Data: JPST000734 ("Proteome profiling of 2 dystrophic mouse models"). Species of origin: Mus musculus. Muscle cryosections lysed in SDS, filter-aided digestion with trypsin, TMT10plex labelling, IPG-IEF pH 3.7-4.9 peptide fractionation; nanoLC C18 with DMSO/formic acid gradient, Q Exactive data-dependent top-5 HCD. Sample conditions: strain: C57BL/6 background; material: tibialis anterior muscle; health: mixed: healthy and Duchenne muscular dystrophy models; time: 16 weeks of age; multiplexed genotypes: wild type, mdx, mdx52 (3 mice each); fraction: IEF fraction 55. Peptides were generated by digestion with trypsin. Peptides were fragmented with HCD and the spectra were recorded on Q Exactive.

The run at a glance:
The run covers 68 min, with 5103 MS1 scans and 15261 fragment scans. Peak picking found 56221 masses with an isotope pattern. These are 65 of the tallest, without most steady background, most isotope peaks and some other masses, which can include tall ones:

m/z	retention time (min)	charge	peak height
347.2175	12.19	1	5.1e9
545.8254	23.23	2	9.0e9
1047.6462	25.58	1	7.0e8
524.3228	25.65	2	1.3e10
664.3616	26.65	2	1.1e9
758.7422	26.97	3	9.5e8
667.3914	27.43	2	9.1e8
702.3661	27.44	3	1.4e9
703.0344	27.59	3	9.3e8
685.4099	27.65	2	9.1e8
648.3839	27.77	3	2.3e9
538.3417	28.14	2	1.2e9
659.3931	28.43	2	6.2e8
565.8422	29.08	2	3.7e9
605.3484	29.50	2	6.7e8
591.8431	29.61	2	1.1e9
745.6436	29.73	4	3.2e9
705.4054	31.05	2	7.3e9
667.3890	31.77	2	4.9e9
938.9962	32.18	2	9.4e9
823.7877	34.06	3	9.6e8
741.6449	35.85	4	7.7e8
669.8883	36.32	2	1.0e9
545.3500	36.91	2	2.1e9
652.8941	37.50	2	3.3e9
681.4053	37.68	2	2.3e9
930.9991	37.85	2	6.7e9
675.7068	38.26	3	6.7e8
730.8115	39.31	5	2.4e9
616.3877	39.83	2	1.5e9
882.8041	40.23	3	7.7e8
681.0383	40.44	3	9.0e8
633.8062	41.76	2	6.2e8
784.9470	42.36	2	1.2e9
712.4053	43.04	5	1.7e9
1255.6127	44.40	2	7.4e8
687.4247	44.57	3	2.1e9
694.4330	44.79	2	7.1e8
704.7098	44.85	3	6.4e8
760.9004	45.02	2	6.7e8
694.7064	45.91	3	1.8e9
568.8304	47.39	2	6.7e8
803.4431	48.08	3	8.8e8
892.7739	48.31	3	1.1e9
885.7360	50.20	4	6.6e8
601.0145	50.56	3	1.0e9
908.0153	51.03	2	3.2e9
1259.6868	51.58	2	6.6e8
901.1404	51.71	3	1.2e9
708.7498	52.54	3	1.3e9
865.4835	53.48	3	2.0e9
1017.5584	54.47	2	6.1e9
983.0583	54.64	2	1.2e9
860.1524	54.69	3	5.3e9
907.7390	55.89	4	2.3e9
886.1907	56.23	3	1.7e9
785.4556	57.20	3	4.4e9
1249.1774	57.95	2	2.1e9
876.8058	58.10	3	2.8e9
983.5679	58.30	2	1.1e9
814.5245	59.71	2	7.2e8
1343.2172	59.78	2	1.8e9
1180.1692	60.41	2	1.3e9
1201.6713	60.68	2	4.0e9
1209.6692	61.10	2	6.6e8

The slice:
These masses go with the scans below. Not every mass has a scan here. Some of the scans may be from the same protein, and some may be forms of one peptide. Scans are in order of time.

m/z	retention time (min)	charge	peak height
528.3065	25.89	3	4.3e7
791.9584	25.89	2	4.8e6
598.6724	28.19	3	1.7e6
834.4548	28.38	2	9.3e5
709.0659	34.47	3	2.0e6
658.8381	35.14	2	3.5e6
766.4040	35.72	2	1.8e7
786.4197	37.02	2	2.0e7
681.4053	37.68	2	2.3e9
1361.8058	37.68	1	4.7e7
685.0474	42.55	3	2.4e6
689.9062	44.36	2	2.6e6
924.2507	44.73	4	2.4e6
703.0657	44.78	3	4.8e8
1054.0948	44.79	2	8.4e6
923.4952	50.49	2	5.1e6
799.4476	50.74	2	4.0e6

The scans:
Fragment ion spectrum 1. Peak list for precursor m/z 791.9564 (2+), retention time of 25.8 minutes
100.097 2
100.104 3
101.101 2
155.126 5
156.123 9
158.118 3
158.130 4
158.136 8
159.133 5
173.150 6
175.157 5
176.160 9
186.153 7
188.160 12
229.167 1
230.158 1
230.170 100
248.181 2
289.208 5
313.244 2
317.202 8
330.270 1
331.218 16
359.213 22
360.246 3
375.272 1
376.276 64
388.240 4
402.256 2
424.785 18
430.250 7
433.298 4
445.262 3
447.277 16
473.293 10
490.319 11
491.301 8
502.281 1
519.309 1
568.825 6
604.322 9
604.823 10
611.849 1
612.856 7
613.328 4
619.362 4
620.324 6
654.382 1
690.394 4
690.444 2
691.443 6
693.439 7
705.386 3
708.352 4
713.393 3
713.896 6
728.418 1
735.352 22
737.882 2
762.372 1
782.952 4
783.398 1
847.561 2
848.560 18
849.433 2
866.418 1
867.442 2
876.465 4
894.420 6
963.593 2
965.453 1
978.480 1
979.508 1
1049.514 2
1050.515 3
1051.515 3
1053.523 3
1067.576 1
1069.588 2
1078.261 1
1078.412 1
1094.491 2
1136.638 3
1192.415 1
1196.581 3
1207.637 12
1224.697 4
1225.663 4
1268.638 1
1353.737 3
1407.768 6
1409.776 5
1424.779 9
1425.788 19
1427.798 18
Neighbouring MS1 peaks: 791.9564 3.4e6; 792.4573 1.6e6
Labelled peaks:
- intact tag, 230.170
- y1, 376.276
- b4, 735.352
- b1, 359.213
- y3, 848.560
- a1, 331.218
- b6, 1207.637
- b6^2+ isotope, 604.823
- y2-H2O, 473.293
- b6^2+, 604.322
- y2, 491.301
- b2, 430.250
- y6^2+, 612.856
- y5-NH3^2+, 568.825
- b3, 620.324
- prec-H2O^2+, 782.952
- y6, 1224.697
- y5-NH3, 1136.638
- y4, 963.593
- a2, 402.256
Candidate sequences:
1. [TMT6plex]-EAW[Trp->Kynurenin]DK[TMT6plex]DK[TMT6plex] 0.90

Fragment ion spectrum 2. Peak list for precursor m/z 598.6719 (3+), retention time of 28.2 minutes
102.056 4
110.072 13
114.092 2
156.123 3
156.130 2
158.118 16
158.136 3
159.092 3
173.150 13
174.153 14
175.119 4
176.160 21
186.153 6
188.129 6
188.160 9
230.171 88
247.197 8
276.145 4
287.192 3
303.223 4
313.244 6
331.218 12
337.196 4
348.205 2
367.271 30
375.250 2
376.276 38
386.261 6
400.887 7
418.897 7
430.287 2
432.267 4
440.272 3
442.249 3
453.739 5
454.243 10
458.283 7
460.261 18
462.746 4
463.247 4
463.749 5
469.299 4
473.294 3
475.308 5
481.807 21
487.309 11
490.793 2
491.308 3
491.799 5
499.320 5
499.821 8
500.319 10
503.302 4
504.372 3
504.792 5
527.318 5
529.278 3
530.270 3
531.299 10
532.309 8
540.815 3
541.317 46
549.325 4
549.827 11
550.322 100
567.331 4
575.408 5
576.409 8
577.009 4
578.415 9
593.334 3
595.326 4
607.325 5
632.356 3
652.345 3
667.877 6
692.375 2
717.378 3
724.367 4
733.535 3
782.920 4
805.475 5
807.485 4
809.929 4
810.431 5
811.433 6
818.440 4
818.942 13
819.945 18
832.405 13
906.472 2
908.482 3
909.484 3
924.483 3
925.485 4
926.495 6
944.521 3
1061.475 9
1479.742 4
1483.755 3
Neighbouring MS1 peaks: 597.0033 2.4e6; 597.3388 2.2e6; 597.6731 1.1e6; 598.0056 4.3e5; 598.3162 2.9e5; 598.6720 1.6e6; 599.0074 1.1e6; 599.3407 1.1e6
Labelled peaks:
- intact tag, 230.171
- y1, 376.276
- y2^2+, 367.271
- y4^2+, 481.807
- b2, 460.261
- b5, 832.405
- b1, 331.218
- b3, 531.299
- b7, 1061.475
- y7^2+, 667.877
- a1, 303.223
- a2, 432.267
- imm. E, 102.056
- a3, 503.302
- b2-H2O, 442.249
- y4-NH3^2+, 473.294
- y2, 733.535
- imm. W, 159.092
- b4, 717.378
- y6^2+, 632.356
Candidate sequences:
1. [TMT6plex]-TEAWDNDK[TMT6plex]K[TMT6plex] 0.99

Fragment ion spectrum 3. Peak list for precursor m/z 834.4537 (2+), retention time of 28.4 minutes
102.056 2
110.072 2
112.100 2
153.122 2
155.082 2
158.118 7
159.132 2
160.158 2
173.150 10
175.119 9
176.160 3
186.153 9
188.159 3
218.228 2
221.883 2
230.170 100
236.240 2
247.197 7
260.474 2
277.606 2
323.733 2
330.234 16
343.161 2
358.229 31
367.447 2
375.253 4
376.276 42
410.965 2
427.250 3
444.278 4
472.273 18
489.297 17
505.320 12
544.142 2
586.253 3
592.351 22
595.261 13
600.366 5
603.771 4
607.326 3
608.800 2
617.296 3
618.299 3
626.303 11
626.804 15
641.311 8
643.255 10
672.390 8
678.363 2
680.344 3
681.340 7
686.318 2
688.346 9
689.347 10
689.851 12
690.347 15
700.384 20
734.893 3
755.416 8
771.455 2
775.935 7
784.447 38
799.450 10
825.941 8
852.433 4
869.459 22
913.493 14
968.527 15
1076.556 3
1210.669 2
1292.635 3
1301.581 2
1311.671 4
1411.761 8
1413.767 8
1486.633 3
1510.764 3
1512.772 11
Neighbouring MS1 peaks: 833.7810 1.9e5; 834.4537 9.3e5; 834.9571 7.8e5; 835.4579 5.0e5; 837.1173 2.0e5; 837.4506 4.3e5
Labelled peaks:
- intact tag, 230.170
- y1, 376.276
- b1, 358.229
- y3, 592.351
- y5, 869.459
- b3, 700.384
- b2, 472.273
- a1, 330.234
- y6, 968.527
- b5, 913.493
- y2, 505.320
- b4, 799.450
- a3, 672.390
- prec-NH3^2+, 825.941
- y4, 755.416
- a2, 444.278
- y5-NH3, 852.433
- b8, 1292.635
- b6, 1076.556
- imm. E, 102.056
- a4, 771.455
Candidate sequences:
1. [TMT6plex]-QNK[Succinyl]VNYSEK[TMT6plex] 0.90

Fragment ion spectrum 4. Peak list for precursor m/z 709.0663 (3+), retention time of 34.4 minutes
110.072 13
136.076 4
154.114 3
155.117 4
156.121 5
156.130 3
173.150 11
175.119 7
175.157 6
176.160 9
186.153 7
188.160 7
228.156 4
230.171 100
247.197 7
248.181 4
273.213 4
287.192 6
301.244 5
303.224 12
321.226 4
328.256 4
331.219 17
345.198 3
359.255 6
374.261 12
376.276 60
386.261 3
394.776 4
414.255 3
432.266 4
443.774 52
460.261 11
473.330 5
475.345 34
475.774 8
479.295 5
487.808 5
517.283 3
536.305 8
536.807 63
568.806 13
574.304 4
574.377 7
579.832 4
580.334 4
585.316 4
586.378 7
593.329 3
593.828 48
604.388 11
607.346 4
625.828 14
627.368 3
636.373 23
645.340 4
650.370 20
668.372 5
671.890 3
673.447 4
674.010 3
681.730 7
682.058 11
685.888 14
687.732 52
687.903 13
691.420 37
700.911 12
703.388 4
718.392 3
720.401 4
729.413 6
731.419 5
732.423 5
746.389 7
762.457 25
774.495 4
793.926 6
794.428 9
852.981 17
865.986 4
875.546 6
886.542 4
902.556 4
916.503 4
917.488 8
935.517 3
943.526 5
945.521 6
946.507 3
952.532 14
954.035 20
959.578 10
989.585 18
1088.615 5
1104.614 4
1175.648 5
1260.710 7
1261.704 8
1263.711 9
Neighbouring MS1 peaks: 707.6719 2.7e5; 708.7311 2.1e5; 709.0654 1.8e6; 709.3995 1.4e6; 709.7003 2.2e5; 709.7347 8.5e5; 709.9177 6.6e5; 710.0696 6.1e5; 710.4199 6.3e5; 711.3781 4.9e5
Labelled peaks:
- intact tag, 230.171
- y1, 376.276
- prec-CH4SO^3+, 687.732
- y4, 691.420
- y2, 475.345
- y5, 762.457
- y7, 989.585
- b1, 331.219
- b7^2+, 625.828
- b6^2+, 568.806
- a1, 303.224
- y3, 604.388
- b4^2+, 475.774
- y3-H2O, 586.378
- y6, 875.546
- y9, 1175.648
- b4-CH4SO, 886.542
- prec-NH3^3+, 703.388
- y8, 1104.614
- b2-CH4SO, 414.255
Candidate sequences:
1. [TMT6plex]-TM[Oxidation]K[TMT6plex]DAN[Deamidated]NLASEVK[TMT6plex] 0.98

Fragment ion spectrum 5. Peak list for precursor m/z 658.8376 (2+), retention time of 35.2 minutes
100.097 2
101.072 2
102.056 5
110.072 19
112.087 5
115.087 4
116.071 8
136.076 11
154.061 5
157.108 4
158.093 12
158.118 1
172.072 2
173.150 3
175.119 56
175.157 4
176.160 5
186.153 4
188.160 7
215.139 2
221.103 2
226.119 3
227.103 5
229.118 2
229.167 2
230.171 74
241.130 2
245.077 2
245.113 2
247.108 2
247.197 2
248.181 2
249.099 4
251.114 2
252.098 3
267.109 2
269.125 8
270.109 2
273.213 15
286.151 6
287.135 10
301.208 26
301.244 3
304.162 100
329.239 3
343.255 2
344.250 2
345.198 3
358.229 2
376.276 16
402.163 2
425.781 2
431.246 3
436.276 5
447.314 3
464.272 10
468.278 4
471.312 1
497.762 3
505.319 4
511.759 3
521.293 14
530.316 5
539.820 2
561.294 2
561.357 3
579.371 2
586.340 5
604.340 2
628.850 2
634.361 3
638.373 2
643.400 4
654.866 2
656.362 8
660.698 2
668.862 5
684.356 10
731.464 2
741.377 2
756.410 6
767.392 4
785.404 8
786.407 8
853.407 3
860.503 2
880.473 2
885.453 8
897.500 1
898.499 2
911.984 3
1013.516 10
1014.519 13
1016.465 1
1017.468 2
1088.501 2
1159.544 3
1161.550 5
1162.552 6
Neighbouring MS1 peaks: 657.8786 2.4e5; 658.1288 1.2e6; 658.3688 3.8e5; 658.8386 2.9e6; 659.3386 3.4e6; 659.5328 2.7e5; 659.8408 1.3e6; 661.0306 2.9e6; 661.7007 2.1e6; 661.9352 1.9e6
Labelled peaks:
- y2, 304.162
- intact tag, 230.171
- y1, 175.119
- b1, 301.208
- a1, 273.213
- b3, 521.293
- y1-NH3, 158.093
- imm. Y, 136.076
- b2, 464.272
- b4, 684.356
- b7, 1013.516
- y2-NH3, 287.135
- b5, 785.404
- a4, 656.362
- y2-H2O, 286.151
- a2, 436.276
- imm. R-NH3, 112.087
- imm. E, 102.056
- b5-H2O, 767.392
- y1-H2O, 157.108
- y7, 853.407
- y3-NH3, 402.163
- int DE, 245.077
- int TL, 215.139
- b6-H2O, 880.473
- int LD, 229.118
- y8, 1016.465
Candidate sequences:
1. [TMT6plex]-AYGYTLDER 0.99

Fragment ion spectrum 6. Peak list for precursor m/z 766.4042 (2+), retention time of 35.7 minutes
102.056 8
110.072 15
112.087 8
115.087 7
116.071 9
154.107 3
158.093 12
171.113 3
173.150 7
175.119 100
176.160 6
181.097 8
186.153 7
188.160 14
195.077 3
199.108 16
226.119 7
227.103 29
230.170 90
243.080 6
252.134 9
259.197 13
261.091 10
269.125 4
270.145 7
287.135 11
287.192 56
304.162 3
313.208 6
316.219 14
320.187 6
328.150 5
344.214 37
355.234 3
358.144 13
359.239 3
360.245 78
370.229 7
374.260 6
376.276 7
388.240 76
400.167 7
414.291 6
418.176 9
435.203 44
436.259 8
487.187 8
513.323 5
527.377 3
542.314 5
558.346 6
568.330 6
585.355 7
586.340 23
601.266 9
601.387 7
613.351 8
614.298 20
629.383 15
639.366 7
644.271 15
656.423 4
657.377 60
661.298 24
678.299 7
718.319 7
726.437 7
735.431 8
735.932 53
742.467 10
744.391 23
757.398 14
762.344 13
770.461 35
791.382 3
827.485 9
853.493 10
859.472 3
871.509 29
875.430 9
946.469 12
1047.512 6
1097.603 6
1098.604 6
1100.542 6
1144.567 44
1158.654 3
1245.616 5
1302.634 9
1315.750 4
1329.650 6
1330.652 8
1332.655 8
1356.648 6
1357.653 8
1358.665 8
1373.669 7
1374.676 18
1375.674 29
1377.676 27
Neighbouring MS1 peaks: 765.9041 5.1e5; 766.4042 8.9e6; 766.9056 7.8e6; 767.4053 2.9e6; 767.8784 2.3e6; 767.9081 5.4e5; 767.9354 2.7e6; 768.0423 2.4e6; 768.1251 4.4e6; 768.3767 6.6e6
Labelled peaks:
- y1, 175.119
- intact tag, 230.170
- a2, 360.245
- b2, 388.240
- b5, 657.377
- b1, 287.192
- y3, 435.203
- y10, 1144.567
- b6, 770.461
- int PE, 227.103
- b7, 871.509
- y5, 661.298
- b4, 586.340
- int TP, 199.108
- y5-NH3, 644.271
- a5, 629.383
- prec-H2O^2+, 757.398
- int PEM, 358.144
- a1, 259.197
- y6, 762.344
- y8, 946.469
- y1-NH3, 158.093
- y2-NH3, 287.135
- b7-H2O, 853.493
- int EM, 261.091
- a6, 742.467
- y3-NH3, 418.176
- y7, 875.430
- int PTA-H2O, 252.134
- imm. R-NH3, 112.087
- int TP-H2O, 181.097
- int PEME, 487.187
- imm. E, 102.056
- b5-H2O, 639.366
- b2-H2O, 370.229
- int PTA, 270.145
- b4-H2O, 568.330
- a4, 558.346
- b9 isotope, 1098.604
- y9, 1047.512
- b9, 1097.603
- int EM-H2O, 243.080
- int TPE, 328.150
- y11, 1245.616
- y2, 304.162
- int TP-CO, 171.113
Candidate sequences:
1. [TMT6plex]-GTPTAITPEMER 0.99

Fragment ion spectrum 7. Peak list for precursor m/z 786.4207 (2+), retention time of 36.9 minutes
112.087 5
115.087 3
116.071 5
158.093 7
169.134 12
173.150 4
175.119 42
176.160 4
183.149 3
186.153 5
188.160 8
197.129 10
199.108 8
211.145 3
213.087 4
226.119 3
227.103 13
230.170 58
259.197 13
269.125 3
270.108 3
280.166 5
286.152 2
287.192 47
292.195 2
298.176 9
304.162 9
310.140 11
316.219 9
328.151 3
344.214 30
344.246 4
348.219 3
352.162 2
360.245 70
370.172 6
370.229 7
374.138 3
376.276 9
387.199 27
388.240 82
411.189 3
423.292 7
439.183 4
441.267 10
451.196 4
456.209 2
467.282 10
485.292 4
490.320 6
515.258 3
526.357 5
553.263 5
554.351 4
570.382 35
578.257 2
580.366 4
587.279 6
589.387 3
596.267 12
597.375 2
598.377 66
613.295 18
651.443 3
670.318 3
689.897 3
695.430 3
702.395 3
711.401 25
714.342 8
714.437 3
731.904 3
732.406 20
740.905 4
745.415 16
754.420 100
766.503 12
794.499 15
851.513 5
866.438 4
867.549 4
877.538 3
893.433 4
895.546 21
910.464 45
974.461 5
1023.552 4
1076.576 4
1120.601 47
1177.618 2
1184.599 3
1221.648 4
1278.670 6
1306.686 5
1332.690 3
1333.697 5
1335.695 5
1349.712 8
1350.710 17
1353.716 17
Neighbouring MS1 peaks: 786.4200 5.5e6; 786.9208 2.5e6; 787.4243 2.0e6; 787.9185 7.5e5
Labelled peaks:
- prec-CH4SO^2+, 754.420
- b2, 388.240
- a2, 360.245
- b4, 598.377
- intact tag, 230.170
- b1, 287.192
- y10-CH4SO, 1120.601
- y8-CH4SO, 910.464
- y1, 175.119
- a4, 570.382
- y3-CH4SO, 387.199
- b7, 895.546
- y5-CH4SO, 613.295
- b6, 794.499
- a1, 259.197
- a6, 766.503
- int TPE-H2O, 310.140
- b3-H2O, 467.282
- int PVT, 298.176
- y2, 304.162
- y6-CH4SO, 714.342
- b2-H2O, 370.229
- y1-NH3, 158.093
- int PVT-H2O, 280.166
- y8, 974.461
- imm. R-NH3, 112.087
- y3, 451.196
- a7, 867.549
- b3, 485.292
- b4-H2O, 580.366
- y9-CH4SO, 1023.552
- y11-CH4SO, 1221.648
- b7-H2O, 877.538
- y10, 1184.599
- b5, 695.430
- int PEM[Oxidation], 374.138
- int TPE, 328.151
- y2-H2O, 286.152
Candidate sequences:
1. [TMT6plex]-GTPLPVTPEM[Oxidation]ER 0.99

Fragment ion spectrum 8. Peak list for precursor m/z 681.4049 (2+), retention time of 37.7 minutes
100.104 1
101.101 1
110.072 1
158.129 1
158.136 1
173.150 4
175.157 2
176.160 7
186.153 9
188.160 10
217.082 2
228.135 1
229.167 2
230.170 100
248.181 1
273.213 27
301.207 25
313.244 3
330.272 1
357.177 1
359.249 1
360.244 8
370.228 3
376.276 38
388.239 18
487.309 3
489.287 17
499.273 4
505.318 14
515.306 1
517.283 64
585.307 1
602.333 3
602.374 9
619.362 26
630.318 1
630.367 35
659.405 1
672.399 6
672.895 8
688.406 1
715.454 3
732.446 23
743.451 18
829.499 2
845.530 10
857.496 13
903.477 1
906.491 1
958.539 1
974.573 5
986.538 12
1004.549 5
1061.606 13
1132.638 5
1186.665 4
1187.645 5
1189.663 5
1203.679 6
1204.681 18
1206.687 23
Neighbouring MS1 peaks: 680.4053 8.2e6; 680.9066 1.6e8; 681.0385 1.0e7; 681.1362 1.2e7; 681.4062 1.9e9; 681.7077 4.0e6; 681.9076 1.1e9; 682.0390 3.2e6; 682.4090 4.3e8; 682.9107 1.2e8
Labelled peaks:
- intact tag, 230.170
- b3, 517.283
- y1, 376.276
- b4, 630.367
- a1, 273.213
- y3, 619.362
- b1, 301.207
- y4, 732.446
- b5, 743.451
- b2, 388.239
- a3, 489.287
- y2, 505.318
- b6, 857.496
- y7, 1061.606
- b7, 986.538
- y5, 845.530
- a4, 602.374
- prec-NH3^2+, 672.895
- a2, 360.244
- prec-H2O^2+, 672.399
- y6, 974.573
- b3-H2O, 499.273
- y2-H2O, 487.309
- a5, 715.454
- y3-NH3, 602.333
- b2-H2O, 370.228
- a6, 829.499
- int SE, 217.082
- y1-NH3, 359.249
- int LN, 228.135
- a7, 958.539
- int LNE, 357.177
Candidate sequences:
1. [TMT6plex]-ASEILNEK[TMT6plex] 0.99

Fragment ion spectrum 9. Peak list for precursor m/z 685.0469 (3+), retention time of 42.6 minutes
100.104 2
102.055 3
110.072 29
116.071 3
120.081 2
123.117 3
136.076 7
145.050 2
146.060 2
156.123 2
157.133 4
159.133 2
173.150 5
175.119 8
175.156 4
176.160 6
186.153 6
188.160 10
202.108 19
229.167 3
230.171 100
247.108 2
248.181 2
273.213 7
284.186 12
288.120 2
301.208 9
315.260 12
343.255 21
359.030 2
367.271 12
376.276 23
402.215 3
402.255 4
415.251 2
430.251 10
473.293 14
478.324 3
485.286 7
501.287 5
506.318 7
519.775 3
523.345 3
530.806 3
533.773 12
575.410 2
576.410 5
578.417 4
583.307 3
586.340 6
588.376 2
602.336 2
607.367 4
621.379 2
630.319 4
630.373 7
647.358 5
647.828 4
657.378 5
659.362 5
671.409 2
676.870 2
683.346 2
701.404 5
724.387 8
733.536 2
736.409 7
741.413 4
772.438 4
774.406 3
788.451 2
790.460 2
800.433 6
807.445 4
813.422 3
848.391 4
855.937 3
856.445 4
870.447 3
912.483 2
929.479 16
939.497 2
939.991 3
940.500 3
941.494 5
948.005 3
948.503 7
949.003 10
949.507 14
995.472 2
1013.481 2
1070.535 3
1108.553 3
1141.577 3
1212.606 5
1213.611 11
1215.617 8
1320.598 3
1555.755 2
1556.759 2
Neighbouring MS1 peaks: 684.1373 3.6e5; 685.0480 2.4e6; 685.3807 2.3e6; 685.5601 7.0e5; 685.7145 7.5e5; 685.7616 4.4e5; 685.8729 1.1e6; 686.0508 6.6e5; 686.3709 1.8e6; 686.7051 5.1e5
Compared with scan 2, the neutral mass is about 259.12 Da heavier. Shared peaks include scan 2's y1, y2 and y2^2+. Moved by the same mass: scan 2's b7 to 1320.598 (b9 here).
Labelled peaks:
- intact tag, 230.171
- y1, 376.276
- b1, 343.255
- y4^2+, 473.293
- a1, 315.260
- y2^2+, 367.271
- b4, 736.409
- b2, 506.318
- imm. Y, 136.076
- y7^2+, 659.362
- b5, 807.445
- b3, 607.367
- y10^2+ isotope, 856.445
- y10^2+, 855.937
- y9^2+, 774.406
- b9, 1320.598
- y5^2+, 530.806
- a2, 478.324
- imm. E, 102.055
- b7, 1108.553
- y2, 733.536
Candidate sequences:
1. [TMT6plex]-LYTEAWDN[Ammonia-loss]DK[TMT6plex]K[TMT6plex] 0.75

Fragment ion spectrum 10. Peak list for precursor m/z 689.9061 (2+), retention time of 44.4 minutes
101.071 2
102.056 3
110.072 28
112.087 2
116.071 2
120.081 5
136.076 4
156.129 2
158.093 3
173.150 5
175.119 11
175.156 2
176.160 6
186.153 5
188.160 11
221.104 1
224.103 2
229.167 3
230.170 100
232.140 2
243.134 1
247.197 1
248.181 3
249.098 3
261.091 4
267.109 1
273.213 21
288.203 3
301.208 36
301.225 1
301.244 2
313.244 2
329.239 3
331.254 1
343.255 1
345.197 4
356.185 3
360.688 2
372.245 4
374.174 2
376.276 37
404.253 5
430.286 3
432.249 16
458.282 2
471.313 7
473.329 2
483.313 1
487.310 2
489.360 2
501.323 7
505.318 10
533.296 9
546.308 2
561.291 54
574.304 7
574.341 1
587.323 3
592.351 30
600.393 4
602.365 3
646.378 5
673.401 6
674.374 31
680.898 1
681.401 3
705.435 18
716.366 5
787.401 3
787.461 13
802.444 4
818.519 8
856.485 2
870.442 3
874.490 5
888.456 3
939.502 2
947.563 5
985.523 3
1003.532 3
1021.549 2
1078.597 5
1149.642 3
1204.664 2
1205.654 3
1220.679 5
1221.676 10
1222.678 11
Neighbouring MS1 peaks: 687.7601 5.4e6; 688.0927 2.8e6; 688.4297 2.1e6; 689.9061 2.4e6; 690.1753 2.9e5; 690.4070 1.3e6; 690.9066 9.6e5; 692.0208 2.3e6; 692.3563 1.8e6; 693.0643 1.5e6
Labelled peaks:
- intact tag, 230.170
- b3, 561.291
- y1, 376.276
- b1, 301.208
- b4, 674.374
- y3, 592.351
- a1, 273.213
- y4, 705.435
- b2, 432.249
- b5, 787.461
- y2, 505.318
- a3, 533.296
- y5, 818.519
- a4, 646.378
- b6, 874.490
- y6, 947.563
- a2, 404.253
- y7, 1078.597
- int ME, 261.091
- b7, 1003.532
- b7-H2O, 985.523
- imm. E, 102.056
- b6-H2O, 856.485
- int MEI, 374.174
- y2-H2O, 487.310
- prec-H2O^2+, 680.898
- int EI, 243.134
- y3-H2O, 574.341
Candidate sequences:
1. [TMT6plex]-AMEIISEK[TMT6plex] 0.99

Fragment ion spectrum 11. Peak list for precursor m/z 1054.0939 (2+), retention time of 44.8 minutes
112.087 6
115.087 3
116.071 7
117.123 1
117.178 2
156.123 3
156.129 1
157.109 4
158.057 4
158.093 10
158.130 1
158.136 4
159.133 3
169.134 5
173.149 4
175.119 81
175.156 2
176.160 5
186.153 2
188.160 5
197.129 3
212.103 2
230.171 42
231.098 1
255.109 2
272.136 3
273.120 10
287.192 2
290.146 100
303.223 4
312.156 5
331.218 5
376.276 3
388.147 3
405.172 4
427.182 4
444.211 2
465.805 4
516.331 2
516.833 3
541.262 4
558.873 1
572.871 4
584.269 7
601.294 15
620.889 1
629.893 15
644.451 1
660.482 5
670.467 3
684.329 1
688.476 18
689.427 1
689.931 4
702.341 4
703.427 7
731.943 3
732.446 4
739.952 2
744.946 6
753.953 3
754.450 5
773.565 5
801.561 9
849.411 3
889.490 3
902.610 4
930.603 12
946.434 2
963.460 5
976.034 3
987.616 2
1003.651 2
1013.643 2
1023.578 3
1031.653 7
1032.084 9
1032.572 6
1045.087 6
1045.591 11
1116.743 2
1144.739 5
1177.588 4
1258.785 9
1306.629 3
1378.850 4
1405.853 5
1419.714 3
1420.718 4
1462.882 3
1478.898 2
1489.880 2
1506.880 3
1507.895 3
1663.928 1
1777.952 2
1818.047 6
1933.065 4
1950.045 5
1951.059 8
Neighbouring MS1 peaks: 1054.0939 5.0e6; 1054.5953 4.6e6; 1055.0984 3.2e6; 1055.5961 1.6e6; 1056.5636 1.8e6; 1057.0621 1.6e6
Labelled peaks:
- y2, 290.146
- y1, 175.119
- intact tag, 230.171
- b2, 688.476
- b7^2+, 629.893
- y5, 601.294
- b4, 930.603
- prec-NH3^2+, 1045.591
- y2-NH3, 273.120
- y1-NH3, 158.093
- b7, 1258.785
- b3, 801.561
- b5, 1031.653
- b8^2+, 703.427
- y5-NH3, 584.269
- b9-H2O^2+, 744.946
- imm. R-NH3, 112.087
- b12, 1818.047
- prec-H2O^2+, 1045.087
- a3, 773.565
- a2, 660.482
- int PV-CO, 169.134
- b1, 331.218
- b8, 1405.853
- b9^2+ isotope, 754.450
- int PVD, 312.156
- b6, 1144.739
- y8, 963.460
- a1, 303.223
- y1-H2O, 157.109
- y10, 1177.588
- y6, 702.341
- y3, 405.172
- int PVDD, 427.182
- b13, 1933.065
- a4, 902.610
- y12 isotope, 1420.718
- y12, 1419.714
- y3-NH3, 388.147
- y11, 1306.629
- int PV, 197.129
- b2-H2O, 670.467
- b9^2+, 753.953
- y2-H2O, 272.136
- y7, 849.411
- b5-H2O, 1013.643
- b9-NH3, 1489.880
- a6, 1116.743
- a5, 1003.651
- y8-NH3, 946.434
- int ET, 231.098
- b7-H2O^2+, 620.889
- y6-H2O, 684.329
Candidate sequences:
1. [TMT6plex]-TK[TMT6plex]IETLNFTPVDDR 0.99

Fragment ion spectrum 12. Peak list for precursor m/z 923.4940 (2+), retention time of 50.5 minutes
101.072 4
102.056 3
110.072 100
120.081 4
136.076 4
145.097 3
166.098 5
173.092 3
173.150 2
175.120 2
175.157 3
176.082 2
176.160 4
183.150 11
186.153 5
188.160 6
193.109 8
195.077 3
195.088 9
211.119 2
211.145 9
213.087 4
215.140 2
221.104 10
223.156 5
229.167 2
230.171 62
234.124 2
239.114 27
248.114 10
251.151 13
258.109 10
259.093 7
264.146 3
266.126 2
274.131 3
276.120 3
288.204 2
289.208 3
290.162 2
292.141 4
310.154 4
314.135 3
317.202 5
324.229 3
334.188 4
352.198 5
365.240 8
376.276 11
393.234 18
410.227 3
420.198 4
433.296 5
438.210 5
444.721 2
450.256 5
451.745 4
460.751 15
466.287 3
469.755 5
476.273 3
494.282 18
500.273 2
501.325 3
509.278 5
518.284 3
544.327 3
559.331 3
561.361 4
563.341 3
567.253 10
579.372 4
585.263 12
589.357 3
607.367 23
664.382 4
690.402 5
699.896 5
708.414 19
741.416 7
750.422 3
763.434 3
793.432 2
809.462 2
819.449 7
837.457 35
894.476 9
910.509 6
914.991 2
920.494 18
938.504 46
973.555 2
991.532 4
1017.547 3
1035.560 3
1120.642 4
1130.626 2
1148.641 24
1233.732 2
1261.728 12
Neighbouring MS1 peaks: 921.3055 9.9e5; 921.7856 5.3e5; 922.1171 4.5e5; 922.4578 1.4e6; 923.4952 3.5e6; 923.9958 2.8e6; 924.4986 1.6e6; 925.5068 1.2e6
Labelled peaks:
- imm. H, 110.072
- intact tag, 230.171
- b6, 938.504
- b5, 837.457
- int HT, 239.114
- b8, 1148.641
- b3, 607.367
- b4, 708.414
- b6-H2O, 920.494
- b1, 393.234
- b2, 494.282
- int LH, 251.151
- b9, 1261.728
- y5, 585.263
- int PL-CO, 183.150
- y2-H2O, 258.109
- y5-H2O, 567.253
- int HT-H2O, 221.104
- int PL, 211.145
- a1, 365.240
- b11-H2O^2+, 741.416
- b5-H2O, 819.449
- y2-NH3, 259.093
- a6, 910.509
- b4-H2O, 690.402
- int LHT, 352.198
- b10^2+, 699.896
- int HTAQ, 438.210
- int LH-CO, 223.156
- imm. Y, 136.076
- a8, 1120.642
- imm. Q, 101.072
- y9-H2O, 991.532
- int HTA-H2O, 292.141
- int LHT-H2O, 334.188
- a3, 579.372
- int HTA, 310.154
- b2-H2O, 476.273
- b7-H2O, 1017.547
- b3-H2O, 589.357
- a2, 466.287
- int TA-CO, 145.097
- int TA, 173.092
- int PLL, 324.229
- y2, 276.120
- b11^2+, 750.422
- b7, 1035.560
- imm. E, 102.056
- a5, 809.462
- prec-NH3^2+, 914.991
- int TL, 215.140
- a9, 1233.732
- int HT-CO, 211.119
- b8-H2O, 1130.626
Candidate sequences:
1. [TMT6plex]-YTLTETPLLHTAQE 0.99

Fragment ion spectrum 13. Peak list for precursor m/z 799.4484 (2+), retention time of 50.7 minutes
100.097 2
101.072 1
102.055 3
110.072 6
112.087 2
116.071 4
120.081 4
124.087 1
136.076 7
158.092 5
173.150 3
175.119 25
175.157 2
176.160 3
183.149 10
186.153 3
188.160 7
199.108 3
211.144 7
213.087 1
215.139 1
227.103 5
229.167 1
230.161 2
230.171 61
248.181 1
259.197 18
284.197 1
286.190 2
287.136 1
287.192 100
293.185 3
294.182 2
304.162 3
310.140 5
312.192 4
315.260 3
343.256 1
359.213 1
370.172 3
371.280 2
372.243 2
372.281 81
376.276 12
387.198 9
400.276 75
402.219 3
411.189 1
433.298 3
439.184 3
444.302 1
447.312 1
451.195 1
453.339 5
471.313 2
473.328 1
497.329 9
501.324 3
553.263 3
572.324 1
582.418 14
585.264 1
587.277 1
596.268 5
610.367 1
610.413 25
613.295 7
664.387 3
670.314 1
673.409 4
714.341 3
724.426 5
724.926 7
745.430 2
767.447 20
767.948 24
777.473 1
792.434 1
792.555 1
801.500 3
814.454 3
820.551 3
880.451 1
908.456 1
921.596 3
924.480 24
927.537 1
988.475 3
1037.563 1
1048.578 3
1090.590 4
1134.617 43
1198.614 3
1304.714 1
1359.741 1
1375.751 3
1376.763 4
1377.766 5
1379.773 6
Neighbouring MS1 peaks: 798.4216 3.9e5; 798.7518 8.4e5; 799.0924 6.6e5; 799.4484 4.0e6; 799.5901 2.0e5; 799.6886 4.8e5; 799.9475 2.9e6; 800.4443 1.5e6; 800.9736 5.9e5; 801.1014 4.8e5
Labelled peaks:
- b1, 287.192
- a2, 372.281
- b2, 400.276
- intact tag, 230.171
- y10-CH4SO, 1134.617
- y1, 175.119
- b4, 610.413
- y8-CH4SO, 924.480
- prec-CH4SO^2+ isotope, 767.948
- prec-CH4SO^2+, 767.447
- a1, 259.197
- a4, 582.418
- int IP-CO, 183.149
- y3-CH4SO, 387.198
- b3, 497.329
- y5-CH4SO, 613.295
- int IP, 211.144
- int PE, 227.103
- y1-NH3, 158.092
- int PIT, 312.192
- y8, 988.475
- int TP, 199.108
- b6, 820.551
- y10, 1198.614
- imm. E, 102.055
- b7, 921.596
- y2, 304.162
- y6-CH4SO, 714.341
- int PIT-H2O, 294.182
- imm. R-NH3, 112.087
- y2-NH3, 287.136
- a6, 792.555
- int IT, 215.139
- y9-CH4SO, 1037.563
- y3, 451.195
Candidate sequences:
1. [TMT6plex]-GIPIPITPEM[Oxidation]ER 0.99

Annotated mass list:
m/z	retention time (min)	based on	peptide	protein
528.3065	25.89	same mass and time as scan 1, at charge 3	[TMT6plex]-EAW[Trp->Kynurenin]DK[TMT6plex]DK[TMT6plex]	Neb
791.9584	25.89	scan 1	[TMT6plex]-EAW[Trp->Kynurenin]DK[TMT6plex]DK[TMT6plex]	Neb
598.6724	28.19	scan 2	[TMT6plex]-TEAWDNDK[TMT6plex]K[TMT6plex]	Neb
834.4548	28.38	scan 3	[TMT6plex]-QNK[Succinyl]VNYSEK[TMT6plex]	Neb
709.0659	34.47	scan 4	[TMT6plex]-TM[Oxidation]K[TMT6plex]DAN[Deamidated]NLASEVK[TMT6plex]	Neb
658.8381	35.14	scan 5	[TMT6plex]-AYGYTLDER	Neb
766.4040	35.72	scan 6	[TMT6plex]-GTPTAITPEMER	Neb
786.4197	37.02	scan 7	[TMT6plex]-GTPLPVTPEM[Oxidation]ER	Neb
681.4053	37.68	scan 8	[TMT6plex]-ASEILNEK[TMT6plex]	Neb
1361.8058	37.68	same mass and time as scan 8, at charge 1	[TMT6plex]-ASEILNEK[TMT6plex]	Neb
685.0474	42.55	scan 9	[TMT6plex]-LYTEAWDN[Ammonia-loss]DK[TMT6plex]K[TMT6plex] (uncertain)	Neb, if the peptide is right
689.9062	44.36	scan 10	[TMT6plex]-AMEIISEK[TMT6plex]	Neb
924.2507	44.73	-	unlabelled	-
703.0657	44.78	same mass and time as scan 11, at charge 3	[TMT6plex]-TK[TMT6plex]IETLNFTPVDDR	Neb
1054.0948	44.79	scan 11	[TMT6plex]-TK[TMT6plex]IETLNFTPVDDR	Neb
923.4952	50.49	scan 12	[TMT6plex]-YTLTETPLLHTAQE	Neb
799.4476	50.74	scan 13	[TMT6plex]-GIPIPITPEM[Oxidation]ER	Neb

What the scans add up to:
- Scans 1, 2, 3, 4, 5, 6, 7, 8, 10, 11, 12 and 13: 12 peptides of Nebulin (Neb, A0A571BF58). These scans cover residues 970-977, 1946-1953, 2477-2483, 2743-2751, 3691-3699, 4873-4886, 4915-4928, 5192-5200, 6578-6590, 7013-7024, 7044-7055 and 7075-7086 of its 7523 residues. Scan 9 may belong here too.